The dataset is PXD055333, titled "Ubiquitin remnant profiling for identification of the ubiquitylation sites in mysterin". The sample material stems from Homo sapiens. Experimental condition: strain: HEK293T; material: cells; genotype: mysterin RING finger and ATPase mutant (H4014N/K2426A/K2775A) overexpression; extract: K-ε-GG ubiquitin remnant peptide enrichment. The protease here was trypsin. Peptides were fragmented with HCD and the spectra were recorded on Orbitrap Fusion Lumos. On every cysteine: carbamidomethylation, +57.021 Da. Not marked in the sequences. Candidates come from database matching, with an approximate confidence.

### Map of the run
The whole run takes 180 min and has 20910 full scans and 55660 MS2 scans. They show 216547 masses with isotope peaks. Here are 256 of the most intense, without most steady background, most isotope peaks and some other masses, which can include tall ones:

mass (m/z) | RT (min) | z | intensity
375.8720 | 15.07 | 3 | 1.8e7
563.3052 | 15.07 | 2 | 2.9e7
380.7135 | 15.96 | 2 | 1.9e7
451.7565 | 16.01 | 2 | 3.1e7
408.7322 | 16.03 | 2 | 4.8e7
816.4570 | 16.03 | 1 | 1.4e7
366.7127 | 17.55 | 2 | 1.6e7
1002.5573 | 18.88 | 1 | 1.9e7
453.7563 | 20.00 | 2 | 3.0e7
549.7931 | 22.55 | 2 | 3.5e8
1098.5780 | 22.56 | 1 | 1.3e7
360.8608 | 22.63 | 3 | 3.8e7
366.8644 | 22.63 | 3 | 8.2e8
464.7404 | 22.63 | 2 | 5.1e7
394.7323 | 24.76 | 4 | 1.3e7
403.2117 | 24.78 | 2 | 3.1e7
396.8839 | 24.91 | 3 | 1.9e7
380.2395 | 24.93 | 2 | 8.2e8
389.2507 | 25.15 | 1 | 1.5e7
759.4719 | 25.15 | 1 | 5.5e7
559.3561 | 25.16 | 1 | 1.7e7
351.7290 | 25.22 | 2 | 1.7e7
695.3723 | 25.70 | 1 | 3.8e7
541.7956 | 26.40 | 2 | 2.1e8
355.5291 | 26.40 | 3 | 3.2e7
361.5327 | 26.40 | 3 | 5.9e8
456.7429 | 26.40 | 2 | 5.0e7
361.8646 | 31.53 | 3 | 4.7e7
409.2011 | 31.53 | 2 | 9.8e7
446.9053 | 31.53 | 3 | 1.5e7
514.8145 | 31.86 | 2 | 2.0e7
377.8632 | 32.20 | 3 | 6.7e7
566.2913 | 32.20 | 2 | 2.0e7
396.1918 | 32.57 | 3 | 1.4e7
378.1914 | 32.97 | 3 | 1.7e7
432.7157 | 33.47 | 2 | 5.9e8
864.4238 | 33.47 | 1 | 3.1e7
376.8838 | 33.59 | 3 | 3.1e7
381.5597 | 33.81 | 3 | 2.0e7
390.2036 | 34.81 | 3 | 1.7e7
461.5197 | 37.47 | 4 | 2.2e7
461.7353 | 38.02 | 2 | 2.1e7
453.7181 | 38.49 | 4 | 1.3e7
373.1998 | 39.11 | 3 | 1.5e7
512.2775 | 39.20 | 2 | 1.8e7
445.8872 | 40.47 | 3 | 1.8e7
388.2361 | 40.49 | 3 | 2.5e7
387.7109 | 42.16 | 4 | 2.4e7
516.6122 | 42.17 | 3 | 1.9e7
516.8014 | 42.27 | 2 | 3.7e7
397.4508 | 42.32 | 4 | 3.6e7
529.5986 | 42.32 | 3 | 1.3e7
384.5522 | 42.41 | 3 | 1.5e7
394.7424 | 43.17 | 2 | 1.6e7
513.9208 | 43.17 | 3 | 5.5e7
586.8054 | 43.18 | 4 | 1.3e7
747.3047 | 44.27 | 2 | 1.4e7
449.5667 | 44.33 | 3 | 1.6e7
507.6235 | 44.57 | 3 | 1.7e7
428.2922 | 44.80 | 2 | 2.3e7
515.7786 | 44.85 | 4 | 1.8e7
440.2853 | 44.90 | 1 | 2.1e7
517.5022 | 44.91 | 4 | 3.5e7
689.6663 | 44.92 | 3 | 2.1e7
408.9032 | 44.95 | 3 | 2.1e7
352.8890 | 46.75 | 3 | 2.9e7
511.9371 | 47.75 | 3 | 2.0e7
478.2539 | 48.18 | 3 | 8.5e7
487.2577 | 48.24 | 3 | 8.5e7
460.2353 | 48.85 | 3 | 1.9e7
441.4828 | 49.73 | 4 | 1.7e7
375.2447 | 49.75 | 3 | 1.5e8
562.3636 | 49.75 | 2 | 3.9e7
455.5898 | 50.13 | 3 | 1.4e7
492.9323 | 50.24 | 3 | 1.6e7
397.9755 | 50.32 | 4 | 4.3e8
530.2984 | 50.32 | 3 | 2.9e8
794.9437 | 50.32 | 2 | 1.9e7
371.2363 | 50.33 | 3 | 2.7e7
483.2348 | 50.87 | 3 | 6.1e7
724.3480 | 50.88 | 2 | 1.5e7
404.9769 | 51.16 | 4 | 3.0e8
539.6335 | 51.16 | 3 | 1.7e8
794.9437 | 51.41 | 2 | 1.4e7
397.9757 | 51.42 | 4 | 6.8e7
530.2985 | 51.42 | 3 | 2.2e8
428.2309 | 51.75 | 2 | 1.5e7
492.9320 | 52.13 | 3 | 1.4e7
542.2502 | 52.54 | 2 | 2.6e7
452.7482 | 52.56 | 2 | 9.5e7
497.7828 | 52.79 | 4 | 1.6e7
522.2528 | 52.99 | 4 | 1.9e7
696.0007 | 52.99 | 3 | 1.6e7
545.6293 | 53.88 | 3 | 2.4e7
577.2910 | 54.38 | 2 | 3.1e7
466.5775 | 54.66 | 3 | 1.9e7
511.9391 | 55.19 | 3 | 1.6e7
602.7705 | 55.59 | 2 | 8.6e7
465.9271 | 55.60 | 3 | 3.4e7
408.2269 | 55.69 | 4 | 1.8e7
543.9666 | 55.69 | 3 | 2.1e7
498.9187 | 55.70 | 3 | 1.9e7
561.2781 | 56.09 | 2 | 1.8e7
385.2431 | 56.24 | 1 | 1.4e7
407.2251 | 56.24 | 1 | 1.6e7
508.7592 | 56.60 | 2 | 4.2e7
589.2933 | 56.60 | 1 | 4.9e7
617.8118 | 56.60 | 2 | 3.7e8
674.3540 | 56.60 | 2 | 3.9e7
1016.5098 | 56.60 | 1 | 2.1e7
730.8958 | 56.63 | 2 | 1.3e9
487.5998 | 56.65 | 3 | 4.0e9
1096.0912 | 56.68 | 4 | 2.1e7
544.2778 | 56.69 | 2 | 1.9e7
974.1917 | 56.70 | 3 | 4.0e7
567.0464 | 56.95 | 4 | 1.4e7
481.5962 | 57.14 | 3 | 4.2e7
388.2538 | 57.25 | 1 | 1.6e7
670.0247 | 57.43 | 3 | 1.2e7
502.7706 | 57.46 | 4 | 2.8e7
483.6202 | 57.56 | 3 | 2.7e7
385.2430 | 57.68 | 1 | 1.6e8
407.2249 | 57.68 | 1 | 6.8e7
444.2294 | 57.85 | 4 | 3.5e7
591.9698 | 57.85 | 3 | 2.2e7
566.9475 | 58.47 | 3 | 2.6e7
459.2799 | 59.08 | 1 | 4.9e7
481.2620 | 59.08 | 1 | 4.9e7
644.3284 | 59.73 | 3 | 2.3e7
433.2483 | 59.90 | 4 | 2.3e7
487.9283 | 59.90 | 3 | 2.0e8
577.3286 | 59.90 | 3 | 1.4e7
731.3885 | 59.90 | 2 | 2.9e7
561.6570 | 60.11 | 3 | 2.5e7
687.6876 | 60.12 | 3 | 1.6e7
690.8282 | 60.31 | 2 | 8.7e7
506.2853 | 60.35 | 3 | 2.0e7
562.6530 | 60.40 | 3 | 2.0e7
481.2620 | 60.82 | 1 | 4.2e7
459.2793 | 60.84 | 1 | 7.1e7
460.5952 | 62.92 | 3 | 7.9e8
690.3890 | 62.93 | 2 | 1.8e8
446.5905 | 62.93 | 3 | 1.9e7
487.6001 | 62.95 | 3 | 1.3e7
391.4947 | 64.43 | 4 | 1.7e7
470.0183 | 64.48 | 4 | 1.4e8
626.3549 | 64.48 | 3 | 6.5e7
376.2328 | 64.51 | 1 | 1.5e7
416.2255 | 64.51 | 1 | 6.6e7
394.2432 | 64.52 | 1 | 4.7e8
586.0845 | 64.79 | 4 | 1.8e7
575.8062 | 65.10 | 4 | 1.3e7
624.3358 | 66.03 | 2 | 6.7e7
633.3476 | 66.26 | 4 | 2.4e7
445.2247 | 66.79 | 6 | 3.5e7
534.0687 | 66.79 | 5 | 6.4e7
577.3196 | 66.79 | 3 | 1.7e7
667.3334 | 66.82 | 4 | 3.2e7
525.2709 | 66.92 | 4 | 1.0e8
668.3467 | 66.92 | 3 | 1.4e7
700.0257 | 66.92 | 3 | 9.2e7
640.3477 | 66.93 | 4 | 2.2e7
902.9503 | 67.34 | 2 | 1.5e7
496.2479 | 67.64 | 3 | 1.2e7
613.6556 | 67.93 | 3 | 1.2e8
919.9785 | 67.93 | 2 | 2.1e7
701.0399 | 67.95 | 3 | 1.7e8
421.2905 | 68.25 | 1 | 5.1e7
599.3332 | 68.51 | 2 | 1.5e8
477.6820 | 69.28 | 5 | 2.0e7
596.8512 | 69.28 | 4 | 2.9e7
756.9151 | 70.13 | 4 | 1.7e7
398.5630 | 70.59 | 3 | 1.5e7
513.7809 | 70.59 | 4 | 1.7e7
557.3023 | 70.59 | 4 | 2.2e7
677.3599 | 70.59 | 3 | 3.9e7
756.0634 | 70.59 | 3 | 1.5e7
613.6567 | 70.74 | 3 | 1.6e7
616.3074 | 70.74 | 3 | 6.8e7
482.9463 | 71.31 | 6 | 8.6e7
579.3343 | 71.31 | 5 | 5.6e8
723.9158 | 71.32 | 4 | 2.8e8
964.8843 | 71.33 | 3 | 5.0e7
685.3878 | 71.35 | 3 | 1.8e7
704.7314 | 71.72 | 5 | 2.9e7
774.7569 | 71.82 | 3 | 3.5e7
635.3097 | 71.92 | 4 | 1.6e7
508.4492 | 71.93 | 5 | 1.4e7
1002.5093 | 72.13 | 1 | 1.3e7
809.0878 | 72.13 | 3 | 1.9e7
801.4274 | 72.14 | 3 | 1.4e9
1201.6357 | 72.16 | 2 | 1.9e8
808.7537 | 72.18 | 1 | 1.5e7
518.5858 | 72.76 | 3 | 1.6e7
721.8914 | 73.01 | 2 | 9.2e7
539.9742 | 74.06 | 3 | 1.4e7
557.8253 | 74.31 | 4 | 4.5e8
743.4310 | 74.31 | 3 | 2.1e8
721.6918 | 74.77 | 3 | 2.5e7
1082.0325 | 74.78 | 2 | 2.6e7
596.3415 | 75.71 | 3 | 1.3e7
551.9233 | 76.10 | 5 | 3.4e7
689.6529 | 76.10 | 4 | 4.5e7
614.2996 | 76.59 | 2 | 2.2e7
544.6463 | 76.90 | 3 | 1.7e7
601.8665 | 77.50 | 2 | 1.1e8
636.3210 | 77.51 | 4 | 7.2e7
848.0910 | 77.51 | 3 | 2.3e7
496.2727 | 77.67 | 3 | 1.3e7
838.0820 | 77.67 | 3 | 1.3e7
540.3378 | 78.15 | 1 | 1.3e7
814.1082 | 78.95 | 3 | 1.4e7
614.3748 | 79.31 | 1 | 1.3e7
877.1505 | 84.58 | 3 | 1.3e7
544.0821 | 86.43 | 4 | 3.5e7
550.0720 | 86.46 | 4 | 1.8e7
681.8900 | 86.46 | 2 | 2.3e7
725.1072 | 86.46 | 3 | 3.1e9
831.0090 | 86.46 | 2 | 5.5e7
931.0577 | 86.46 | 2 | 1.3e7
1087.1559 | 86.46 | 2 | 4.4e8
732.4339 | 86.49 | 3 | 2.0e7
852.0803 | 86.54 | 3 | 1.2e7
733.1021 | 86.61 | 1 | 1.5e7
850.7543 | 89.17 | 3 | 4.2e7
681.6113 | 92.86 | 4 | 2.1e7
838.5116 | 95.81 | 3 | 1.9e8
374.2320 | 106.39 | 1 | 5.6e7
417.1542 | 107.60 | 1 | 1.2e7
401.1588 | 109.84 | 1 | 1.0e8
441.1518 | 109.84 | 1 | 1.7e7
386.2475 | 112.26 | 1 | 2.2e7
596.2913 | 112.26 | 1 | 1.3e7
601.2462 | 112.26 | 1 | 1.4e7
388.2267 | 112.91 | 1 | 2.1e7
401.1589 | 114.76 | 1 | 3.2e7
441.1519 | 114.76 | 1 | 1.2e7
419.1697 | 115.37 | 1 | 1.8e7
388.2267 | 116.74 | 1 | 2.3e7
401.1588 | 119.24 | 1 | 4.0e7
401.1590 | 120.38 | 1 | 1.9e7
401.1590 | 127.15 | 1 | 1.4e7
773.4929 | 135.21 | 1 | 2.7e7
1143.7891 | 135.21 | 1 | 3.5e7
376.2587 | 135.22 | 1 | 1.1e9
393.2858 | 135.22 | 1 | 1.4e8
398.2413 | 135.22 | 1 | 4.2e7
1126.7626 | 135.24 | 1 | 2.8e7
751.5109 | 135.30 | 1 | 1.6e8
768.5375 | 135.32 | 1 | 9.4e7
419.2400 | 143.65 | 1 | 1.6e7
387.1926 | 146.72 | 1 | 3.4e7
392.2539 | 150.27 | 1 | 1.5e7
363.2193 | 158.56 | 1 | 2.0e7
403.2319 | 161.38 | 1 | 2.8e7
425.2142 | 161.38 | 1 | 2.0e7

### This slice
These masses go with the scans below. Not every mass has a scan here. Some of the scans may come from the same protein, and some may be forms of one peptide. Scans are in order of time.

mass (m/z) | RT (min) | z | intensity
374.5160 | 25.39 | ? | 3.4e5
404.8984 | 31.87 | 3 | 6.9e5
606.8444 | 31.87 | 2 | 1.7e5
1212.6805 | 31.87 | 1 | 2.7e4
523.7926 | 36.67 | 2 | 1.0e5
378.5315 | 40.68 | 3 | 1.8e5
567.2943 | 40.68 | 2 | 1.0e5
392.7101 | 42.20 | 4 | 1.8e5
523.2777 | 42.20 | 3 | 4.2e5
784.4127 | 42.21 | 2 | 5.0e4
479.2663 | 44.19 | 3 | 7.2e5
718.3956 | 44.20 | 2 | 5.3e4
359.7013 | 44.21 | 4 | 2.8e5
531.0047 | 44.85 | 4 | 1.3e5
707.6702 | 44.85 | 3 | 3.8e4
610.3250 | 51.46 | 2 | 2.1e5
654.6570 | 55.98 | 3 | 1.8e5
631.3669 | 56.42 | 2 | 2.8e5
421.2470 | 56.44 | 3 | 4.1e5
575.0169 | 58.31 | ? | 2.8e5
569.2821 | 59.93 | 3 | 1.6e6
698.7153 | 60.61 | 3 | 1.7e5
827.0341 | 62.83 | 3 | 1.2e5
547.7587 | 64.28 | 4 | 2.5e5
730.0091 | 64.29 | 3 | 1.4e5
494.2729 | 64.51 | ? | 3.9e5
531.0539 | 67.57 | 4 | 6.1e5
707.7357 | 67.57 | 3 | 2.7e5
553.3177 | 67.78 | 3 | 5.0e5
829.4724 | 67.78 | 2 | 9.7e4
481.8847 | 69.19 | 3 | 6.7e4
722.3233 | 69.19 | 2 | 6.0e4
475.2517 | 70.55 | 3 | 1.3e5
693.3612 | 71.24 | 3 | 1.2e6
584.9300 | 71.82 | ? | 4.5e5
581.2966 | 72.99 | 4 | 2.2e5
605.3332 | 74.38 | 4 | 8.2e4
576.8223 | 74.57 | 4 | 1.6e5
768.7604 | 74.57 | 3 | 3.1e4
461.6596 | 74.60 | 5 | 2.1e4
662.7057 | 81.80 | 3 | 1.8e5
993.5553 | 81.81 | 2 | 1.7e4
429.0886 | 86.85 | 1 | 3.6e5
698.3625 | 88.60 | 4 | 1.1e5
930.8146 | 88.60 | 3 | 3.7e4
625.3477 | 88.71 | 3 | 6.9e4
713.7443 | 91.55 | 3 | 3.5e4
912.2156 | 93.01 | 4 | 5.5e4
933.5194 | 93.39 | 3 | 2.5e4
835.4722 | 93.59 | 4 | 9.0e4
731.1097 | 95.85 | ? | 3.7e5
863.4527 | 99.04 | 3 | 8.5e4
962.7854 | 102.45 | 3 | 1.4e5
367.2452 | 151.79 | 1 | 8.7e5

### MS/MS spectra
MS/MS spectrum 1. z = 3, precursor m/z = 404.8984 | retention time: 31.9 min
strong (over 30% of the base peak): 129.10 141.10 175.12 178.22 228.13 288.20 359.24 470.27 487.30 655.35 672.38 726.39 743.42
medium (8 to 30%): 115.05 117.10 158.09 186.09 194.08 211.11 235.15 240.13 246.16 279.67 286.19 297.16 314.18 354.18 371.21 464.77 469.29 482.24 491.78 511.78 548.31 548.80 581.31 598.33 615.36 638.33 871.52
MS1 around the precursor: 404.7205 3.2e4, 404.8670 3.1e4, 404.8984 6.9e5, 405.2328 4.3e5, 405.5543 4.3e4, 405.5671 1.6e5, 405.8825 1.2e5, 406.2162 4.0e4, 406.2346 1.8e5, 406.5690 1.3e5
Peak identities:
y1	175.12
y2	288.20
y3	359.24
y4	487.30
y5	615.36
y6	672.38
y7	743.42
b2	228.13
b3	470.27
b5	598.33
b6	726.39
y1-NH3	158.09
y4-H2O	469.29
y6-NH3	655.35
y9-NH3^2	548.80
b2-NH3	211.11
b5-NH3	581.31
GQ internal	186.09
K[GG]A-CO internal	286.19
K[GG]A internal	314.18
QK[GG] internal	371.21
Sequence: VQK[GG]AGQQALR, probability 99%

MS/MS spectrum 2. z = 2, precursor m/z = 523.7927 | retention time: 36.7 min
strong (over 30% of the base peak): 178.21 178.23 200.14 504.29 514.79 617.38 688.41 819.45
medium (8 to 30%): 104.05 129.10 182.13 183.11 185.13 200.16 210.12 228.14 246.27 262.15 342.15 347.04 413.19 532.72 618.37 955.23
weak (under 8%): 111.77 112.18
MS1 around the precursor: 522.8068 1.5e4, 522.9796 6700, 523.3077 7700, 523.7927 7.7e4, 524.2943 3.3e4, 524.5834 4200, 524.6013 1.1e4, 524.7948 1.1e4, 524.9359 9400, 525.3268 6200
Peak identities:
y2	262.15
y3	504.29
y4	617.38
y5	688.41
y6	819.45
b2	228.14
b2-H2O	210.12
b3-NH3	342.15
b4-NH3	413.19
a2	200.14
p-H2O^2	514.79
AI internal	185.13
imm M	104.05
Sequence: QVMAIK[GG]SR, probability 99%

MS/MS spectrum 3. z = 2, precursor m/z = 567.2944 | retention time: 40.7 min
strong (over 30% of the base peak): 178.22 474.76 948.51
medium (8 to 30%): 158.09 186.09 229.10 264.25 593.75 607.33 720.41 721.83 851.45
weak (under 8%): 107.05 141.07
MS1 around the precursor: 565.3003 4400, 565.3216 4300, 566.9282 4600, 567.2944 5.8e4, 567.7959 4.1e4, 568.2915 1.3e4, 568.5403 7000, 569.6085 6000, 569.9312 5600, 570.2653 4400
Peak identities:
y4	607.33
y5	720.41
y6	851.45
y7	948.51
y7^2	474.76
b2	186.09
a2	158.09
PM internal	229.10
Sequence: NAPMLK[GG]SMK, probability 90%; NAPMLKSMK[GG], probability 10%
The fragments leave the site open.

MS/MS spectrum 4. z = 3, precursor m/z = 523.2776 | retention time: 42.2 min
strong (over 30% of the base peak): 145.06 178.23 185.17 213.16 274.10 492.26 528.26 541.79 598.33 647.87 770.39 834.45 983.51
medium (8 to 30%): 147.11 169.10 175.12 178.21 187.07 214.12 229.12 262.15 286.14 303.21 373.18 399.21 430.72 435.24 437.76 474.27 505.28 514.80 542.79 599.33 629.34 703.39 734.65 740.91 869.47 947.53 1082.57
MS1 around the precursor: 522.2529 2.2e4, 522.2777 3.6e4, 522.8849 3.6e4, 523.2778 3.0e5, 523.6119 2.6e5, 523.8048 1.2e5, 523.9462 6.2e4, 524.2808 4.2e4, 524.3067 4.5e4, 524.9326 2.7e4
Peak identities:
y1	175.12
y2	262.15
y3	399.21
y4	528.26
y5	770.39
y6	869.47
y6^2	435.24
y7	983.51
y7^2	492.26
y8	1082.57
y8^2	541.79
y9^2	598.33
y10^2	647.87
y12^2	740.91
b2	145.06
b3	274.10
b4	373.18
y11-H2O^2	703.39
VL-CO internal	185.17
GE internal	187.07
VL internal	213.16
VN internal	214.12
EV internal	229.12
Sequence: SGEVLVNVK[GG]EHSR, probability 99%

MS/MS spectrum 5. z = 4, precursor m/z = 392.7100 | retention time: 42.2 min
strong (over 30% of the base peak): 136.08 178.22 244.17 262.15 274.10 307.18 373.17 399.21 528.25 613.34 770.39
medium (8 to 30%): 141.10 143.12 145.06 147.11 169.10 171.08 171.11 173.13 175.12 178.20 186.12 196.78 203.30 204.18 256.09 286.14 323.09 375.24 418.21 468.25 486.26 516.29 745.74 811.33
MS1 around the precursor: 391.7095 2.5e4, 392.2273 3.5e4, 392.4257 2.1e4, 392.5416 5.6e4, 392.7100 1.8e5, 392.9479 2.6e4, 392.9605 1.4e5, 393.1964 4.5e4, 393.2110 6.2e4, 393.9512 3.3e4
Same neutral mass as scan 4, at another charge and at about the same time. Recurring here: that scan's b2, b3, b4, y1, y2, y3, y4 and y5.
Peak identities:
y1	175.12
y2	262.15
y3	399.21
y4	528.25
y5	770.39
b2	145.06
b3	274.10
b4	373.17
b5	486.26
b3-H2O	256.09
b5-H2O	468.25
GEV internal	286.14
Sequence: SGEVLVNVK[GG]EHSR, probability 99%

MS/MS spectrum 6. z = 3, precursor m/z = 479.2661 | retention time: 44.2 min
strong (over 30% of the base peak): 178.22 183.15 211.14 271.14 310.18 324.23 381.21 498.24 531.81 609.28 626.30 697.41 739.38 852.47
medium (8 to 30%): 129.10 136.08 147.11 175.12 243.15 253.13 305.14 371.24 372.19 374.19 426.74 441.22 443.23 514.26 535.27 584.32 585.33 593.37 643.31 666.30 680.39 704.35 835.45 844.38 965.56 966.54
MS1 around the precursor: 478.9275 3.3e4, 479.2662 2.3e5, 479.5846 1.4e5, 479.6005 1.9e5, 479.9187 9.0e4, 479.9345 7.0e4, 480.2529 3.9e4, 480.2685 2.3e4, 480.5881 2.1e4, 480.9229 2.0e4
Peak identities:
y1	175.12
y3	441.22
y4	498.24
y5	626.30
y6	739.38
y7	852.47
y7^2	426.74
y8	965.56
y9^2	531.81
b2	374.19
b4	584.32
b5	697.41
y5-NH3	609.28
y5-NH3^2	305.14
y7-NH3	835.45
PI-CO internal	183.15
PI internal	211.14
PIL internal	324.23
Sequence: MK[GG]PILLQGHER, probability 99%

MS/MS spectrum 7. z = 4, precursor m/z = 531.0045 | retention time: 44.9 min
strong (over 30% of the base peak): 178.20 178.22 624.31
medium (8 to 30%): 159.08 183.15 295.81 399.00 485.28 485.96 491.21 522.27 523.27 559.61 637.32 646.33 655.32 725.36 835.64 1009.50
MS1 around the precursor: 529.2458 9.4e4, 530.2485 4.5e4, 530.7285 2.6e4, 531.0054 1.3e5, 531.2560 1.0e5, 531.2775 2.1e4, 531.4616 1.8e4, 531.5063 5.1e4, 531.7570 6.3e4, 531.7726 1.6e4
Peak identities:
y4	523.27
y5	624.31
y6	725.36
y9	1009.50
Sequence: THHDMFTK[GG]GQVTTGQYR, probability 90%

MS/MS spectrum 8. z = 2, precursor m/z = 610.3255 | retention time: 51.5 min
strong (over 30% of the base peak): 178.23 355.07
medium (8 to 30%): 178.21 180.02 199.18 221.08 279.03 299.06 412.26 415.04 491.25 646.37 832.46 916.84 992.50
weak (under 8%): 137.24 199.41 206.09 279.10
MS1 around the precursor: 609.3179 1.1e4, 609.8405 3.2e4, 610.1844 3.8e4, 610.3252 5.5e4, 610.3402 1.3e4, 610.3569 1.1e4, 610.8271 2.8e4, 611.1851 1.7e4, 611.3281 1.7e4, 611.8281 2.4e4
Peak identities:
y4	646.37
y6	832.46
Sequence: [Gln->pyro-Glu]-QYISVK[GG]TQR, probability 90%

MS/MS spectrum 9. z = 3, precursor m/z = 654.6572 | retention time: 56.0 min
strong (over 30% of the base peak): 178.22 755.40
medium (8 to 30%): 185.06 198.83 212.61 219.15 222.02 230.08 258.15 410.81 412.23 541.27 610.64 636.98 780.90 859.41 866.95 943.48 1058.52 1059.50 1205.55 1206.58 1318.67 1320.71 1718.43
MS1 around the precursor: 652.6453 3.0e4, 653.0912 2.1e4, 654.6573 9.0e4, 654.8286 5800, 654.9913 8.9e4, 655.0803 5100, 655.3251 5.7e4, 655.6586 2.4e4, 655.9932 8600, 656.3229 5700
Peak identities:
y3	412.23
y4	541.27
y6	755.40
y8	943.48
y9	1058.52
y11	1318.67
y12^2	780.90
y14^2	866.95
b2	230.08
y2-NH3	258.15
Sequence: DNTAK[GG]LFDSTTLEHQK, probability 99%

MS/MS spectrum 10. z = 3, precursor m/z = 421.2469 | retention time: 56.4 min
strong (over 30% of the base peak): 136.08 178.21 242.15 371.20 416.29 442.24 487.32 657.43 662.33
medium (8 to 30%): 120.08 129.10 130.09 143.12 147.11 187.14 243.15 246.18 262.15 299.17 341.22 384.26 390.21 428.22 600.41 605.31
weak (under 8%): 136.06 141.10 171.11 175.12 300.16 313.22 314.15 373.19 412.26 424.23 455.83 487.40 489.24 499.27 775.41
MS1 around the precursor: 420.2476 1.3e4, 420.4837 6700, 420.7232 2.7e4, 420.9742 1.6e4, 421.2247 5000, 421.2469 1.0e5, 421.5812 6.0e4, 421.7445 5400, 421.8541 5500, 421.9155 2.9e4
Peak identities:
y1	147.11
y2	246.18
y4	416.29
y5	487.32
y6	600.41
y7	657.43
b2	300.16
b3	371.20
b4	442.24
b5	605.31
b6	662.33
b7	775.41
y1-H2O	129.10
y1-NH3	130.09
b4-H2O	424.23
GL-CO internal	143.12
GL internal	171.11
GLA internal	242.15
GLAG internal	299.17
AGLV internal	341.22
imm Y	136.08
Sequence: K[GG]GAAYGLAGLVK, probability 99%

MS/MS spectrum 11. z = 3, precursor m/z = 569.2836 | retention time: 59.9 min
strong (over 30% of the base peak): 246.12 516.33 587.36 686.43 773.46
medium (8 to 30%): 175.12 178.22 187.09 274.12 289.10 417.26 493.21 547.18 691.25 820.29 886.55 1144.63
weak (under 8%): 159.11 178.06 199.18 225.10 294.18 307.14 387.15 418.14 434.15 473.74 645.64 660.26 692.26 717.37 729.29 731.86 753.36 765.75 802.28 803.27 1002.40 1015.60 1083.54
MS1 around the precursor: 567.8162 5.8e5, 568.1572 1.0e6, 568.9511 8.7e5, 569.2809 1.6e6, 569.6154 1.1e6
Peak identities:
y1	175.12
y2	417.26
y3	516.33
y4	587.36
y4^2	294.18
y5	686.43
y6	773.46
y7	886.55
y9	1144.63
b2	274.12
b3	434.15
b5	691.25
b6	820.29
b6-H2O	802.28
b6-NH3	803.27
b8-H2O	1002.40
a2	246.12
CQ internal	289.10
QEE internal	387.15
CQE internal	418.14
CQEE internal	547.18
Sequence: SWCQEELSVAVK[GG]R, probability 99%

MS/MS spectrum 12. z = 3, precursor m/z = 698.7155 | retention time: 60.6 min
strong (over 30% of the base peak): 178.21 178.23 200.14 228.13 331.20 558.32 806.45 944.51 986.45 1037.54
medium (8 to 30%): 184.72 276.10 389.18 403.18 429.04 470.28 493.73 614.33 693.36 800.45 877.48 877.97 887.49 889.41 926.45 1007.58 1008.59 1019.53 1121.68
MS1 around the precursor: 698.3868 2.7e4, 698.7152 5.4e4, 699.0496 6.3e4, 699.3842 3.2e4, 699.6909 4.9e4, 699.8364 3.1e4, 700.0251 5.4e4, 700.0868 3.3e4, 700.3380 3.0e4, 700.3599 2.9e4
Peak identities:
y3	331.20
y6	558.32
y8	887.49
y9	944.51
b2	228.13
b7	806.45
b10	1037.54
b10-H2O	1019.53
a2	200.14
Sequence: NLLHSLQSSGIGSK[GG]AGVPSK, probability 90%

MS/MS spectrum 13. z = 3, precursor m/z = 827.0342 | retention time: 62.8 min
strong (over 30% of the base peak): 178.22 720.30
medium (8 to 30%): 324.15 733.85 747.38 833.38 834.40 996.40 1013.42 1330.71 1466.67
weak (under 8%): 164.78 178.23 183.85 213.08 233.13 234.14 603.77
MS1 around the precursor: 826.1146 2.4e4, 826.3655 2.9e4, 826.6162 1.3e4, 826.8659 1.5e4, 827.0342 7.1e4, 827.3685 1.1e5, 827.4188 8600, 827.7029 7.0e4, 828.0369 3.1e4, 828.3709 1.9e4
Peak identities:
y2	234.14
y6	720.30
y7	833.38
y9^2	603.77
y11	1466.67
y11^2	733.85
b2	213.08
b9	1013.42
b9-NH3	996.40
PYMK[GG]I internal	747.38
Sequence: DPSQIDNNEPYMK[GG]IPCNDSK, probability 90%

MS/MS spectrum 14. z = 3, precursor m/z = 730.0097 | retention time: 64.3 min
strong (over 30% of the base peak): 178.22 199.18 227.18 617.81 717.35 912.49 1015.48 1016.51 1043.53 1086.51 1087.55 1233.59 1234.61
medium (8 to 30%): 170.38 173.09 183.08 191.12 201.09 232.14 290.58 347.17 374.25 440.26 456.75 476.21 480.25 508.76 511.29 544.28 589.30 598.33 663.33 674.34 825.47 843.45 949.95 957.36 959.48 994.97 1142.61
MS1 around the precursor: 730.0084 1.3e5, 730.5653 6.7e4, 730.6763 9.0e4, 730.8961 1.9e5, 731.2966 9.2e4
Peak identities:
y4	440.26
y5	511.29
y6	598.33
y8	825.47
y9	912.49
y9^2	456.75
y10	1043.53
y11	1142.61
b2	201.09
y17-H2O^2	949.95
b2-H2O	183.08
b8-H2O	957.36
a2	173.09
Sequence: EAADDCAK[GG]AVMSNLSAHGVK, probability 90%

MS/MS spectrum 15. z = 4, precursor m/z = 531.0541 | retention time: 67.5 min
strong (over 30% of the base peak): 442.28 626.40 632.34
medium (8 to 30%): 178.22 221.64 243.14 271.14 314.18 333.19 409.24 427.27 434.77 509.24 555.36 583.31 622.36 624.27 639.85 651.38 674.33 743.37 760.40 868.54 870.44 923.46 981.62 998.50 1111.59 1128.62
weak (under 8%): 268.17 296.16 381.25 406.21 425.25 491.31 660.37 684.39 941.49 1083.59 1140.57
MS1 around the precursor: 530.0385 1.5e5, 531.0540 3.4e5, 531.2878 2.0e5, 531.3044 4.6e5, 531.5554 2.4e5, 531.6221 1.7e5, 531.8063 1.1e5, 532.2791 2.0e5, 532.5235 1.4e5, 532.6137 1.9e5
Peak identities:
y4	442.28
y4^2	221.64
y5	555.36
y6	626.40
y7	868.54
y7^2	434.77
y8	981.62
y8^2	491.31
y17^3	660.37
b11	1140.57
y4-NH3	425.25
PLG internal	268.17
K[GG]A internal	314.18
IPLG internal	381.25
LK[GG]A internal	427.27
Sequence: AAGFERPSPVQLK[GG]AIPLGR, probability 90%

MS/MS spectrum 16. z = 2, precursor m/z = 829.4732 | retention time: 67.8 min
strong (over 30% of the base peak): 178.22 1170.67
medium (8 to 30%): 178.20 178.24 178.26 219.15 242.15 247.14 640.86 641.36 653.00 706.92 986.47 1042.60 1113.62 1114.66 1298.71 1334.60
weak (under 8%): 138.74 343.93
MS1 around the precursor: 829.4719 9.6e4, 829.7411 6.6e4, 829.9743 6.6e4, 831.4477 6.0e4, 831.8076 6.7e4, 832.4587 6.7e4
Peak identities:
y9	1042.60
y10	1113.62
y11	1170.67
y12	1298.71
b2	247.14
y12-H2O^2	640.86
y12-NH3^2	641.36
a2	219.15
IQ internal	242.15
Sequence: FVIQGAGAK[GG]VDAVIR, probability 90%

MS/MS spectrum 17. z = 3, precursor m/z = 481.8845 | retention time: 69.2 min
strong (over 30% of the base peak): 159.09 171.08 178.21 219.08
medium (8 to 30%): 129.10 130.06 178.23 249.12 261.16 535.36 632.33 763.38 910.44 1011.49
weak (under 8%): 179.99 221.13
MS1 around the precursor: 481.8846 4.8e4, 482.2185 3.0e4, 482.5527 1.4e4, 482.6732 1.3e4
Peak identities:
y2	261.16
y4	632.33
y5	763.38
y6	910.44
y7	1011.49
y1-H2O	129.10
a2	219.08
imm W	159.09
Sequence: DMWTFMK[GG]ENK, probability 98%

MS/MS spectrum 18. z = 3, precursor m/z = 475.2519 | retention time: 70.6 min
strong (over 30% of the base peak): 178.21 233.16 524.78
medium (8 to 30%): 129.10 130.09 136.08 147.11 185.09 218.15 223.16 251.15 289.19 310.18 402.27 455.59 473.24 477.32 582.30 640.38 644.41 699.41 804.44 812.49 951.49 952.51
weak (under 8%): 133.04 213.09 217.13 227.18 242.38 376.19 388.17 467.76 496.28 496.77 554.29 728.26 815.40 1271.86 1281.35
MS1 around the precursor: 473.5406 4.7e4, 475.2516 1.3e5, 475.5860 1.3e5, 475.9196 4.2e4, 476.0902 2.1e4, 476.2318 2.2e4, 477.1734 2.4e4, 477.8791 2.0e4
Peak identities:
y1	147.11
y2	218.15
y3	289.19
y4	402.27
y5	644.41
y6	804.44
y8^2	524.78
y9^2	582.30
b3	376.19
b4	473.24
y1-H2O	129.10
y1-NH3	130.09
a2	233.16
imm C(cam)	133.04
Sequence: FIDPFCK[GG]IAAK, probability 99%

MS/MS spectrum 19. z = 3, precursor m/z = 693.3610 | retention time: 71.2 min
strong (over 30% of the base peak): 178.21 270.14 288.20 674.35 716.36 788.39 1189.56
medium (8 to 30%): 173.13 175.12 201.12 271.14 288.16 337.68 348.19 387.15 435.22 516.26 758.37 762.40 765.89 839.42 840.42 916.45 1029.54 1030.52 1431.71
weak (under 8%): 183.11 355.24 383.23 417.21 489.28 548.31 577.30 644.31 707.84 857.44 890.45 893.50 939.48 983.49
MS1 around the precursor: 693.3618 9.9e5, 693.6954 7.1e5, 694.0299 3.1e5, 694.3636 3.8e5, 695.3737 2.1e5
Peak identities:
y1	175.12
y2	288.20
y5	577.30
y6	674.35
y6^2	337.68
y7	788.39
y8	916.45
y9	1029.54
y10	1189.56
y11	1431.71
y11^2	716.36
y12^2	765.89
y13^2	839.42
y15^2	939.48
b2	201.12
b3	288.16
y11-NH3^2	707.84
b2-H2O	183.11
b3-H2O	270.14
b4-H2O	383.23
a2	173.13
SLF internal	348.19
PSSD internal	387.15
SSLF internal	435.22
Sequence: LSSLFVK[GG]CLQNPSSDIR, probability 99%

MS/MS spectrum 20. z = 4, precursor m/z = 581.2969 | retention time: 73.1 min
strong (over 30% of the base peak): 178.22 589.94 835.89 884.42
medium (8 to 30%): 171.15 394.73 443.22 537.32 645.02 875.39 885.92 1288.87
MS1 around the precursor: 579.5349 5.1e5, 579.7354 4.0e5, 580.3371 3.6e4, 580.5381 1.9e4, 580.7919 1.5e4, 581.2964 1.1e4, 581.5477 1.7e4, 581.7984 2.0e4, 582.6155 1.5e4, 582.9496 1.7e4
Peak identities:
y3	443.22
y13^2	835.89
y14^2	884.42
y14^3	589.94
a2	171.15
Sequence: VVVSGLPPSGSWQDLK[GG]DHMR, probability 60%

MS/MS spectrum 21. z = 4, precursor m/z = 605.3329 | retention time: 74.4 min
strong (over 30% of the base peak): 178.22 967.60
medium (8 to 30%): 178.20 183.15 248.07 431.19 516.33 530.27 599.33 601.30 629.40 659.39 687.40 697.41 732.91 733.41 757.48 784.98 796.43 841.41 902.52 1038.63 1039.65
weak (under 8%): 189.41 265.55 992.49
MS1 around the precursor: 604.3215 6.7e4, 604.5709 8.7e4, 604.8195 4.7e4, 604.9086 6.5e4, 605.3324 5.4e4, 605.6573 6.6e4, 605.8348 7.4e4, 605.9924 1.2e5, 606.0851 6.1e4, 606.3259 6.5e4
Peak identities:
y4	659.39
y5	796.43
y10^2	697.41
y11^2	732.91
b5	599.33
b7	841.41
y11^2 iso1	733.41
Sequence: K[GG]LDAGNQLALIEELHK[GG]EIR, probability 35%

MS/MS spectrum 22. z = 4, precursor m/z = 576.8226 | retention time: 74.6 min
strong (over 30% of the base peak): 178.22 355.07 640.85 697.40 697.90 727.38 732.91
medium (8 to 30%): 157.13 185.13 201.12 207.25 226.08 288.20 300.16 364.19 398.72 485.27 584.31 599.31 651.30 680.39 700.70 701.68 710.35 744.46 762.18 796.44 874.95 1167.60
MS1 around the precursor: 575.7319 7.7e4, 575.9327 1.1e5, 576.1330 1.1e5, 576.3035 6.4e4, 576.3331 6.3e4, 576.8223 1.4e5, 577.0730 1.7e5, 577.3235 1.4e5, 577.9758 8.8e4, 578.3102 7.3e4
Peak identities:
y2	288.20
y5	796.44
y5^2	398.72
y8	1167.60
y8^2	584.31
y9^2	640.85
y10^2	697.40
y11^2	732.91
b5	485.27
b6	599.31
b6^2	300.16
b7	727.38
b7^2	364.19
b7-NH3	710.35
LA-CO internal	157.13
LA internal	185.13
y10^2 iso1	697.90
Sequence: KLDAGNQLALIEELHK[GG]EIR, probability 99%

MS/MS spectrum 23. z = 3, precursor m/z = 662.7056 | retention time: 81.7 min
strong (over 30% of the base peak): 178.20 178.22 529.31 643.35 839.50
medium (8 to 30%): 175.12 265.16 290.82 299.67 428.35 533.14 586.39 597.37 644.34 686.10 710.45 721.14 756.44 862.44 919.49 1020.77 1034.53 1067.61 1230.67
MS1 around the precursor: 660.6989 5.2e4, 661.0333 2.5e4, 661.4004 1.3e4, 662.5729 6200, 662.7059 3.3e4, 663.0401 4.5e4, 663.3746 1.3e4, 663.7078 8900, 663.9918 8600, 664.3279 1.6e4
Peak identities:
y1	175.12
y5	529.31
y5^2	265.16
y6	643.35
y7	756.44
y8	919.49
y9	1034.53
b4	597.37
b5	710.45
b6	839.50
b8	1067.61
b9	1230.67
Sequence: IK[GG]QLIELDYLNPGSIR, probability 99%

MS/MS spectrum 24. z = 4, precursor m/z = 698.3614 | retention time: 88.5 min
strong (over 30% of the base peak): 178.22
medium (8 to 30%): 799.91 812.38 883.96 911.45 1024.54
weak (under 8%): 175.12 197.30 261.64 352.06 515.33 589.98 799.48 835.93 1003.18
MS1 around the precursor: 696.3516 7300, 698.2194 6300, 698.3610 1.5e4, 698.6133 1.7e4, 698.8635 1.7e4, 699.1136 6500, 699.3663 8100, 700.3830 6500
Peak identities:
y1	175.12
y4	515.33
y7	799.48
y13^2	799.91
y15^2	883.96
b7	812.38
b8	911.45
b9	1024.54
Sequence: GLMELHMVLPAPDTDEK[GG]NGLNLLR, probability 90%

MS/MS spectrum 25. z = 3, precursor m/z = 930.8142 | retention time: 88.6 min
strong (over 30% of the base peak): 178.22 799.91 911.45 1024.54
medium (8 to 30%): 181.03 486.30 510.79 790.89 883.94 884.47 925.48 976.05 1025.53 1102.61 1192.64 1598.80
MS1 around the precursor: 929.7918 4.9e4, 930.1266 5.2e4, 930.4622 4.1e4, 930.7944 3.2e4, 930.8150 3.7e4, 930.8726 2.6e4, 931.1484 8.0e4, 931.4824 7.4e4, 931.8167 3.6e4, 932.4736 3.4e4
Same neutral mass as scan 24, at another charge and at about the same time. The peaks in common include that scan's b8, b9 and y13^2.
Peak identities:
y13	1598.80
y13^2	799.91
y15^2	883.94
b8	911.45
b9	1024.54
b11	1192.64
y13-H2O^2	790.89
Sequence: GLMELHMVLPAPDTDEK[GG]NGLNLLR, probability 60%

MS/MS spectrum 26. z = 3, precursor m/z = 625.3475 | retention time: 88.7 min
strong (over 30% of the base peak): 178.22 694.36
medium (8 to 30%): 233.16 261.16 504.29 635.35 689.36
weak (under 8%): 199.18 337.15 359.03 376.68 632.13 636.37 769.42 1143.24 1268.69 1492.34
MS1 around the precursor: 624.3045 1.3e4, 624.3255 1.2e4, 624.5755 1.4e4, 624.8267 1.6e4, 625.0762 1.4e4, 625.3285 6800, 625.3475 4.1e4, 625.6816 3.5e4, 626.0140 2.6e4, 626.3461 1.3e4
Peak identities:
y4	504.29
y6	689.36
y11^2	694.36
b2	261.16
a2	233.16
Sequence: FLILPDMLK[GG]NAPM[Oxidation]LK, probability 90%

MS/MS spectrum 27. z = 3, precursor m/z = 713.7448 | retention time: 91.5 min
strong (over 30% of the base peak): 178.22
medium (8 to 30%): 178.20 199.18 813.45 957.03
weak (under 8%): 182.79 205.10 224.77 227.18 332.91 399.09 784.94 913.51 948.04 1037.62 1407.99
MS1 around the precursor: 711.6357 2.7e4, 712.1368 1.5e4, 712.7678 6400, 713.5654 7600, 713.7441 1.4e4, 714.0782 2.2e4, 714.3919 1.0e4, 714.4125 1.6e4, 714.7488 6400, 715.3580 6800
Peak identities:
y13^2	784.94
y14^2	813.45
y16^2	913.51
y17^2	957.03
b2	227.18
a2	199.18
Sequence: LLSSLGGFK[GG]LAHGLLEELK, probability 45%; LLSSLGGFKLAHGLLEELK[GG], probability 15%
The fragments leave the site open.

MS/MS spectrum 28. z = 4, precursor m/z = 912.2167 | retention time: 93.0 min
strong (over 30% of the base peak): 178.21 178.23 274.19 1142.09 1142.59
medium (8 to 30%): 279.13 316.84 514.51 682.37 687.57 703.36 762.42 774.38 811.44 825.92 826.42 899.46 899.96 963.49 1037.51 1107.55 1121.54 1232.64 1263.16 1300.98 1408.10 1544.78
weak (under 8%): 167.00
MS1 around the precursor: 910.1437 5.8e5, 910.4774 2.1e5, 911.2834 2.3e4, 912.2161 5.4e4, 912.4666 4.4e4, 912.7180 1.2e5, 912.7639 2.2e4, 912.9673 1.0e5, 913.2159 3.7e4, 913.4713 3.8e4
Peak identities:
y2	274.19
y14^2	825.92
y15^2	899.46
y16^2	963.49
y19^2	1142.09
b10	1121.54
y14^2 iso1	826.42
y19^2 iso1	1142.59
Sequence: LSQYLDSSQVK[GG]PLFQFFVPDALNDRHPDVR, probability 60%

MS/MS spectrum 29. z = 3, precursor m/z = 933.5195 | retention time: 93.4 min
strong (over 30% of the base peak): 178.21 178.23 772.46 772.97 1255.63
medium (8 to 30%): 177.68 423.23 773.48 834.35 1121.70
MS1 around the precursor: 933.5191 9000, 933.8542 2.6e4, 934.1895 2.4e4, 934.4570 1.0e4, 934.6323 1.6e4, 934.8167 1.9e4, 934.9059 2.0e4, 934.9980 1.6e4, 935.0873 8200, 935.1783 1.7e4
Peak identities:
y9	1121.70
y13^2	772.46
b10	1255.63
DPLP internal	423.23
y13^2 iso1	772.97
Sequence: MIWWANKDPLPPLDPQAIK[GG]PILK, probability 35%; MIWWANKDPLPPLDPQAIKPILK[GG], probability 25%
The fragments leave the site open.

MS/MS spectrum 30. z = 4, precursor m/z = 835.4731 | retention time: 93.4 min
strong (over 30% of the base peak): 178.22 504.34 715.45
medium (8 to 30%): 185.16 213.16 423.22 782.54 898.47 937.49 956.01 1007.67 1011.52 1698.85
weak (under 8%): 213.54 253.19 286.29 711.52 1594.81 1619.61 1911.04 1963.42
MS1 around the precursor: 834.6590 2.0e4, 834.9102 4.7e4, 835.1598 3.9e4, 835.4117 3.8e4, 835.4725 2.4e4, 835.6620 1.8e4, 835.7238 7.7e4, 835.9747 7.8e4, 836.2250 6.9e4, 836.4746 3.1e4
Peak identities:
y6	711.52
y7	782.54
y9	1007.67
y9^2	504.34
y13^2	715.45
b2	213.16
a2	185.16
DPLP internal	423.22
Sequence: LVAEK[GG]MIWWANKDPLPPLDPQAIKPILK, probability 40%; LVAEKMIWWANK[GG]DPLPPLDPQAIKPILK, probability 20%
The fragments leave the site open.

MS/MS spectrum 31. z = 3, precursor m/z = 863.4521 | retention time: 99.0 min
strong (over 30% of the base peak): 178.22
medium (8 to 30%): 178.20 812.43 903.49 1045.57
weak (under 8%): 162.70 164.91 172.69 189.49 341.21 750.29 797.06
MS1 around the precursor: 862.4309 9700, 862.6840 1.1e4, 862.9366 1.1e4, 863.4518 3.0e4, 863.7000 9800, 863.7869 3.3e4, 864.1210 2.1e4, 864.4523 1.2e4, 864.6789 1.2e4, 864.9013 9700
Peak identities:
y8	903.49
y10	1045.57
b4	341.21
Sequence: GLGILSLK[GG]QQEMMAALTDAIQDK, probability 55%

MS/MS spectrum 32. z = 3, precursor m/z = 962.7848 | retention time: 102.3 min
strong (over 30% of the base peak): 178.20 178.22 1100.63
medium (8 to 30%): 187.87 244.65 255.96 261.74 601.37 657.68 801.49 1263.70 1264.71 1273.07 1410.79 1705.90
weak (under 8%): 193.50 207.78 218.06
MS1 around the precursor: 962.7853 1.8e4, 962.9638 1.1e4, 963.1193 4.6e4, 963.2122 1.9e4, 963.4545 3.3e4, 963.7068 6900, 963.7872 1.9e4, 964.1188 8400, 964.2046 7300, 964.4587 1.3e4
Peak identities:
y5	601.37
y7	801.49
y9	1100.63
y10	1263.70
y11	1410.79
Sequence: YGETANECGEAFFFYGK[GG]SLLELAR, probability 60%

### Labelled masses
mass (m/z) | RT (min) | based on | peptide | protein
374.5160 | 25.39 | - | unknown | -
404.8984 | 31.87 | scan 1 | VQK[GG]AGQQALR | GCN1
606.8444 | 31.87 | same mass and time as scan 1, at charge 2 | VQK[GG]AGQQALR | GCN1
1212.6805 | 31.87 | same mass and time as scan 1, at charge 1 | VQK[GG]AGQQALR | GCN1
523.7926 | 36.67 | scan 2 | QVMAIK[GG]SR | GCN1
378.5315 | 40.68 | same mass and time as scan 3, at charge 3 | NAPMLK[GG]SMK (site uncertain) | SNRPD3
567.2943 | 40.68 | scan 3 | NAPMLK[GG]SMK (site uncertain) | SNRPD3
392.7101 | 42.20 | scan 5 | SGEVLVNVK[GG]EHSR | EIF3I
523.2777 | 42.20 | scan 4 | SGEVLVNVK[GG]EHSR | EIF3I
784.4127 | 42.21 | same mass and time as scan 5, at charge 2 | SGEVLVNVK[GG]EHSR | EIF3I
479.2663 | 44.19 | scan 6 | MK[GG]PILLQGHER | EIF3I
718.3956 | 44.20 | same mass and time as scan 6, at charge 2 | MK[GG]PILLQGHER | EIF3I
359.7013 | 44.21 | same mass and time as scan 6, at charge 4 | MK[GG]PILLQGHER | EIF3I
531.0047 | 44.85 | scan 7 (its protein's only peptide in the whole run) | THHDMFTK[GG]GQVTTGQYR | HIF1A (rests on one peptide)
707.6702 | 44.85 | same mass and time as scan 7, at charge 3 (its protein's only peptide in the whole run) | THHDMFTK[GG]GQVTTGQYR | HIF1A (rests on one peptide)
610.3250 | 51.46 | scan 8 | [Gln->pyro-Glu]-QYISVK[GG]TQR | RRP1B
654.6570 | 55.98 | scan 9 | DNTAK[GG]LFDSTTLEHQK | EIF3I
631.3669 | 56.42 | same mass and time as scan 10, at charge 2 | K[GG]GAAYGLAGLVK | GCN1
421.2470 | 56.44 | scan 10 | K[GG]GAAYGLAGLVK | GCN1
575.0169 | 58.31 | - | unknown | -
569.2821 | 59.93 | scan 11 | SWCQEELSVAVK[GG]R | GCN1
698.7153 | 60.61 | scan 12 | NLLHSLQSSGIGSK[GG]AGVPSK | GCN1
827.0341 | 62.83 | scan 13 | DPSQIDNNEPYMK[GG]IPCNDSK | EIF3I
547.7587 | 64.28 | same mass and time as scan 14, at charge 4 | EAADDCAK[GG]AVMSNLSAHGVK | GCN1
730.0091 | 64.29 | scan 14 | EAADDCAK[GG]AVMSNLSAHGVK | GCN1
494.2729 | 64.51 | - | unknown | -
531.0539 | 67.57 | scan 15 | AAGFERPSPVQLK[GG]AIPLGR | DDX20
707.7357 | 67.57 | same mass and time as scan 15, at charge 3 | AAGFERPSPVQLK[GG]AIPLGR | DDX20
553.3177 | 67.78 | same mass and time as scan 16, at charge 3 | FVIQGAGAK[GG]VDAVIR | GCN1
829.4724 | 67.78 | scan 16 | FVIQGAGAK[GG]VDAVIR | GCN1
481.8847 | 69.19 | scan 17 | DMWTFMK[GG]ENK | ZC3H7B
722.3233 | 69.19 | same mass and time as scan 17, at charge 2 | DMWTFMK[GG]ENK | ZC3H7B
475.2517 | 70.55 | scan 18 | FIDPFCK[GG]IAAK | RRP1B
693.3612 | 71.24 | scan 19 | LSSLFVK[GG]CLQNPSSDIR | GCN1
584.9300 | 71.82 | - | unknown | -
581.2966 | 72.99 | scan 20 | VVVSGLPPSGSWQDLK[GG]DHMR (uncertain) | SRSF1, if the peptide is right
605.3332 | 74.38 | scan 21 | K[GG]LDAGNQLALIEELHK[GG]EIR (only a guess) | GCN1, if the peptide is right
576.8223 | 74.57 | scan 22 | KLDAGNQLALIEELHK[GG]EIR | GCN1
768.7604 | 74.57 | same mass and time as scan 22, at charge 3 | KLDAGNQLALIEELHK[GG]EIR | GCN1
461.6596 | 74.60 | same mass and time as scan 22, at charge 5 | KLDAGNQLALIEELHK[GG]EIR | GCN1
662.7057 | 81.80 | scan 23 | IK[GG]QLIELDYLNPGSIR | DDX20
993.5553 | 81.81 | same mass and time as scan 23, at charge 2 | IK[GG]QLIELDYLNPGSIR | DDX20
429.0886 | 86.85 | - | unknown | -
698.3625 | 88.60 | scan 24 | GLMELHMVLPAPDTDEK[GG]NGLNLLR | GCN1
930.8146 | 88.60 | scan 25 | GLMELHMVLPAPDTDEK[GG]NGLNLLR (uncertain) | GCN1, if the peptide is right
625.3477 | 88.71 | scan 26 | FLILPDMLK[GG]NAPM[Oxidation]LK | SNRPD3
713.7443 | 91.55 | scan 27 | LLSSLGGFK[GG]LAHGLLEELK (only a guess) | GCN1, if the peptide is right
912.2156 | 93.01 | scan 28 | LSQYLDSSQVK[GG]PLFQFFVPDALNDRHPDVR (uncertain) | GCN1, if the peptide is right
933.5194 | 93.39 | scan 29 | MIWWANKDPLPPLDPQAIK[GG]PILK (only a guess) | GCN1, if the peptide is right
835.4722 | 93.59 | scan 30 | LVAEK[GG]MIWWANKDPLPPLDPQAIKPILK (only a guess) | GCN1, if the peptide is right
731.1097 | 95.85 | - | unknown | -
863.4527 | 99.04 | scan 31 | GLGILSLK[GG]QQEMMAALTDAIQDK (uncertain) | GCN1, if the peptide is right
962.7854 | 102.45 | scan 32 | YGETANECGEAFFFYGK[GG]SLLELAR (uncertain) | NASP, if the peptide is right
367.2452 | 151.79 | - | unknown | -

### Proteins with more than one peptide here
- Scans 1, 2, 10, 11, 12, 14, 16, 19, 22 and 24: 10 peptides of Stalled ribosome sensor GCN1 (GCN1, Q92616). These scans cover residues 88-107, 937-949, 1105-1128, 1395-1406, 1477-1496, 1554-1563, 2067-2074, 2222-2240, 2410-2424 and 2551-2567 of its 2671 residues. Scans 21, 25, 27, 28, 29, 30 and 31 may belong here too.
- Scans 3 and 26: 2 peptides of Small nuclear ribonucleoprotein Sm D3 (SNRPD3, P62318). These scans cover residues 70-87 of its 126 residues.
- Scans 4, 5, 6, 9 and 13: 4 peptides of Eukaryotic translation initiation factor 3 subunit I (EIF3I, Q13347). These scans cover residues 1-11, 129-148, 177-189 and 209-224 of its 325 residues.
- Scans 8 and 18: 2 peptides of Ribosomal RNA processing protein 1 homolog B (RRP1B, Q14684). These scans cover residues 33-41 and 192-202 of its 758 residues.
- Scans 15 and 23: 2 peptides of Probable ATP-dependent RNA helicase DDX20 (DDX20, Q9UHI6). These scans cover residues 79-97 and 191-206 of its 824 residues.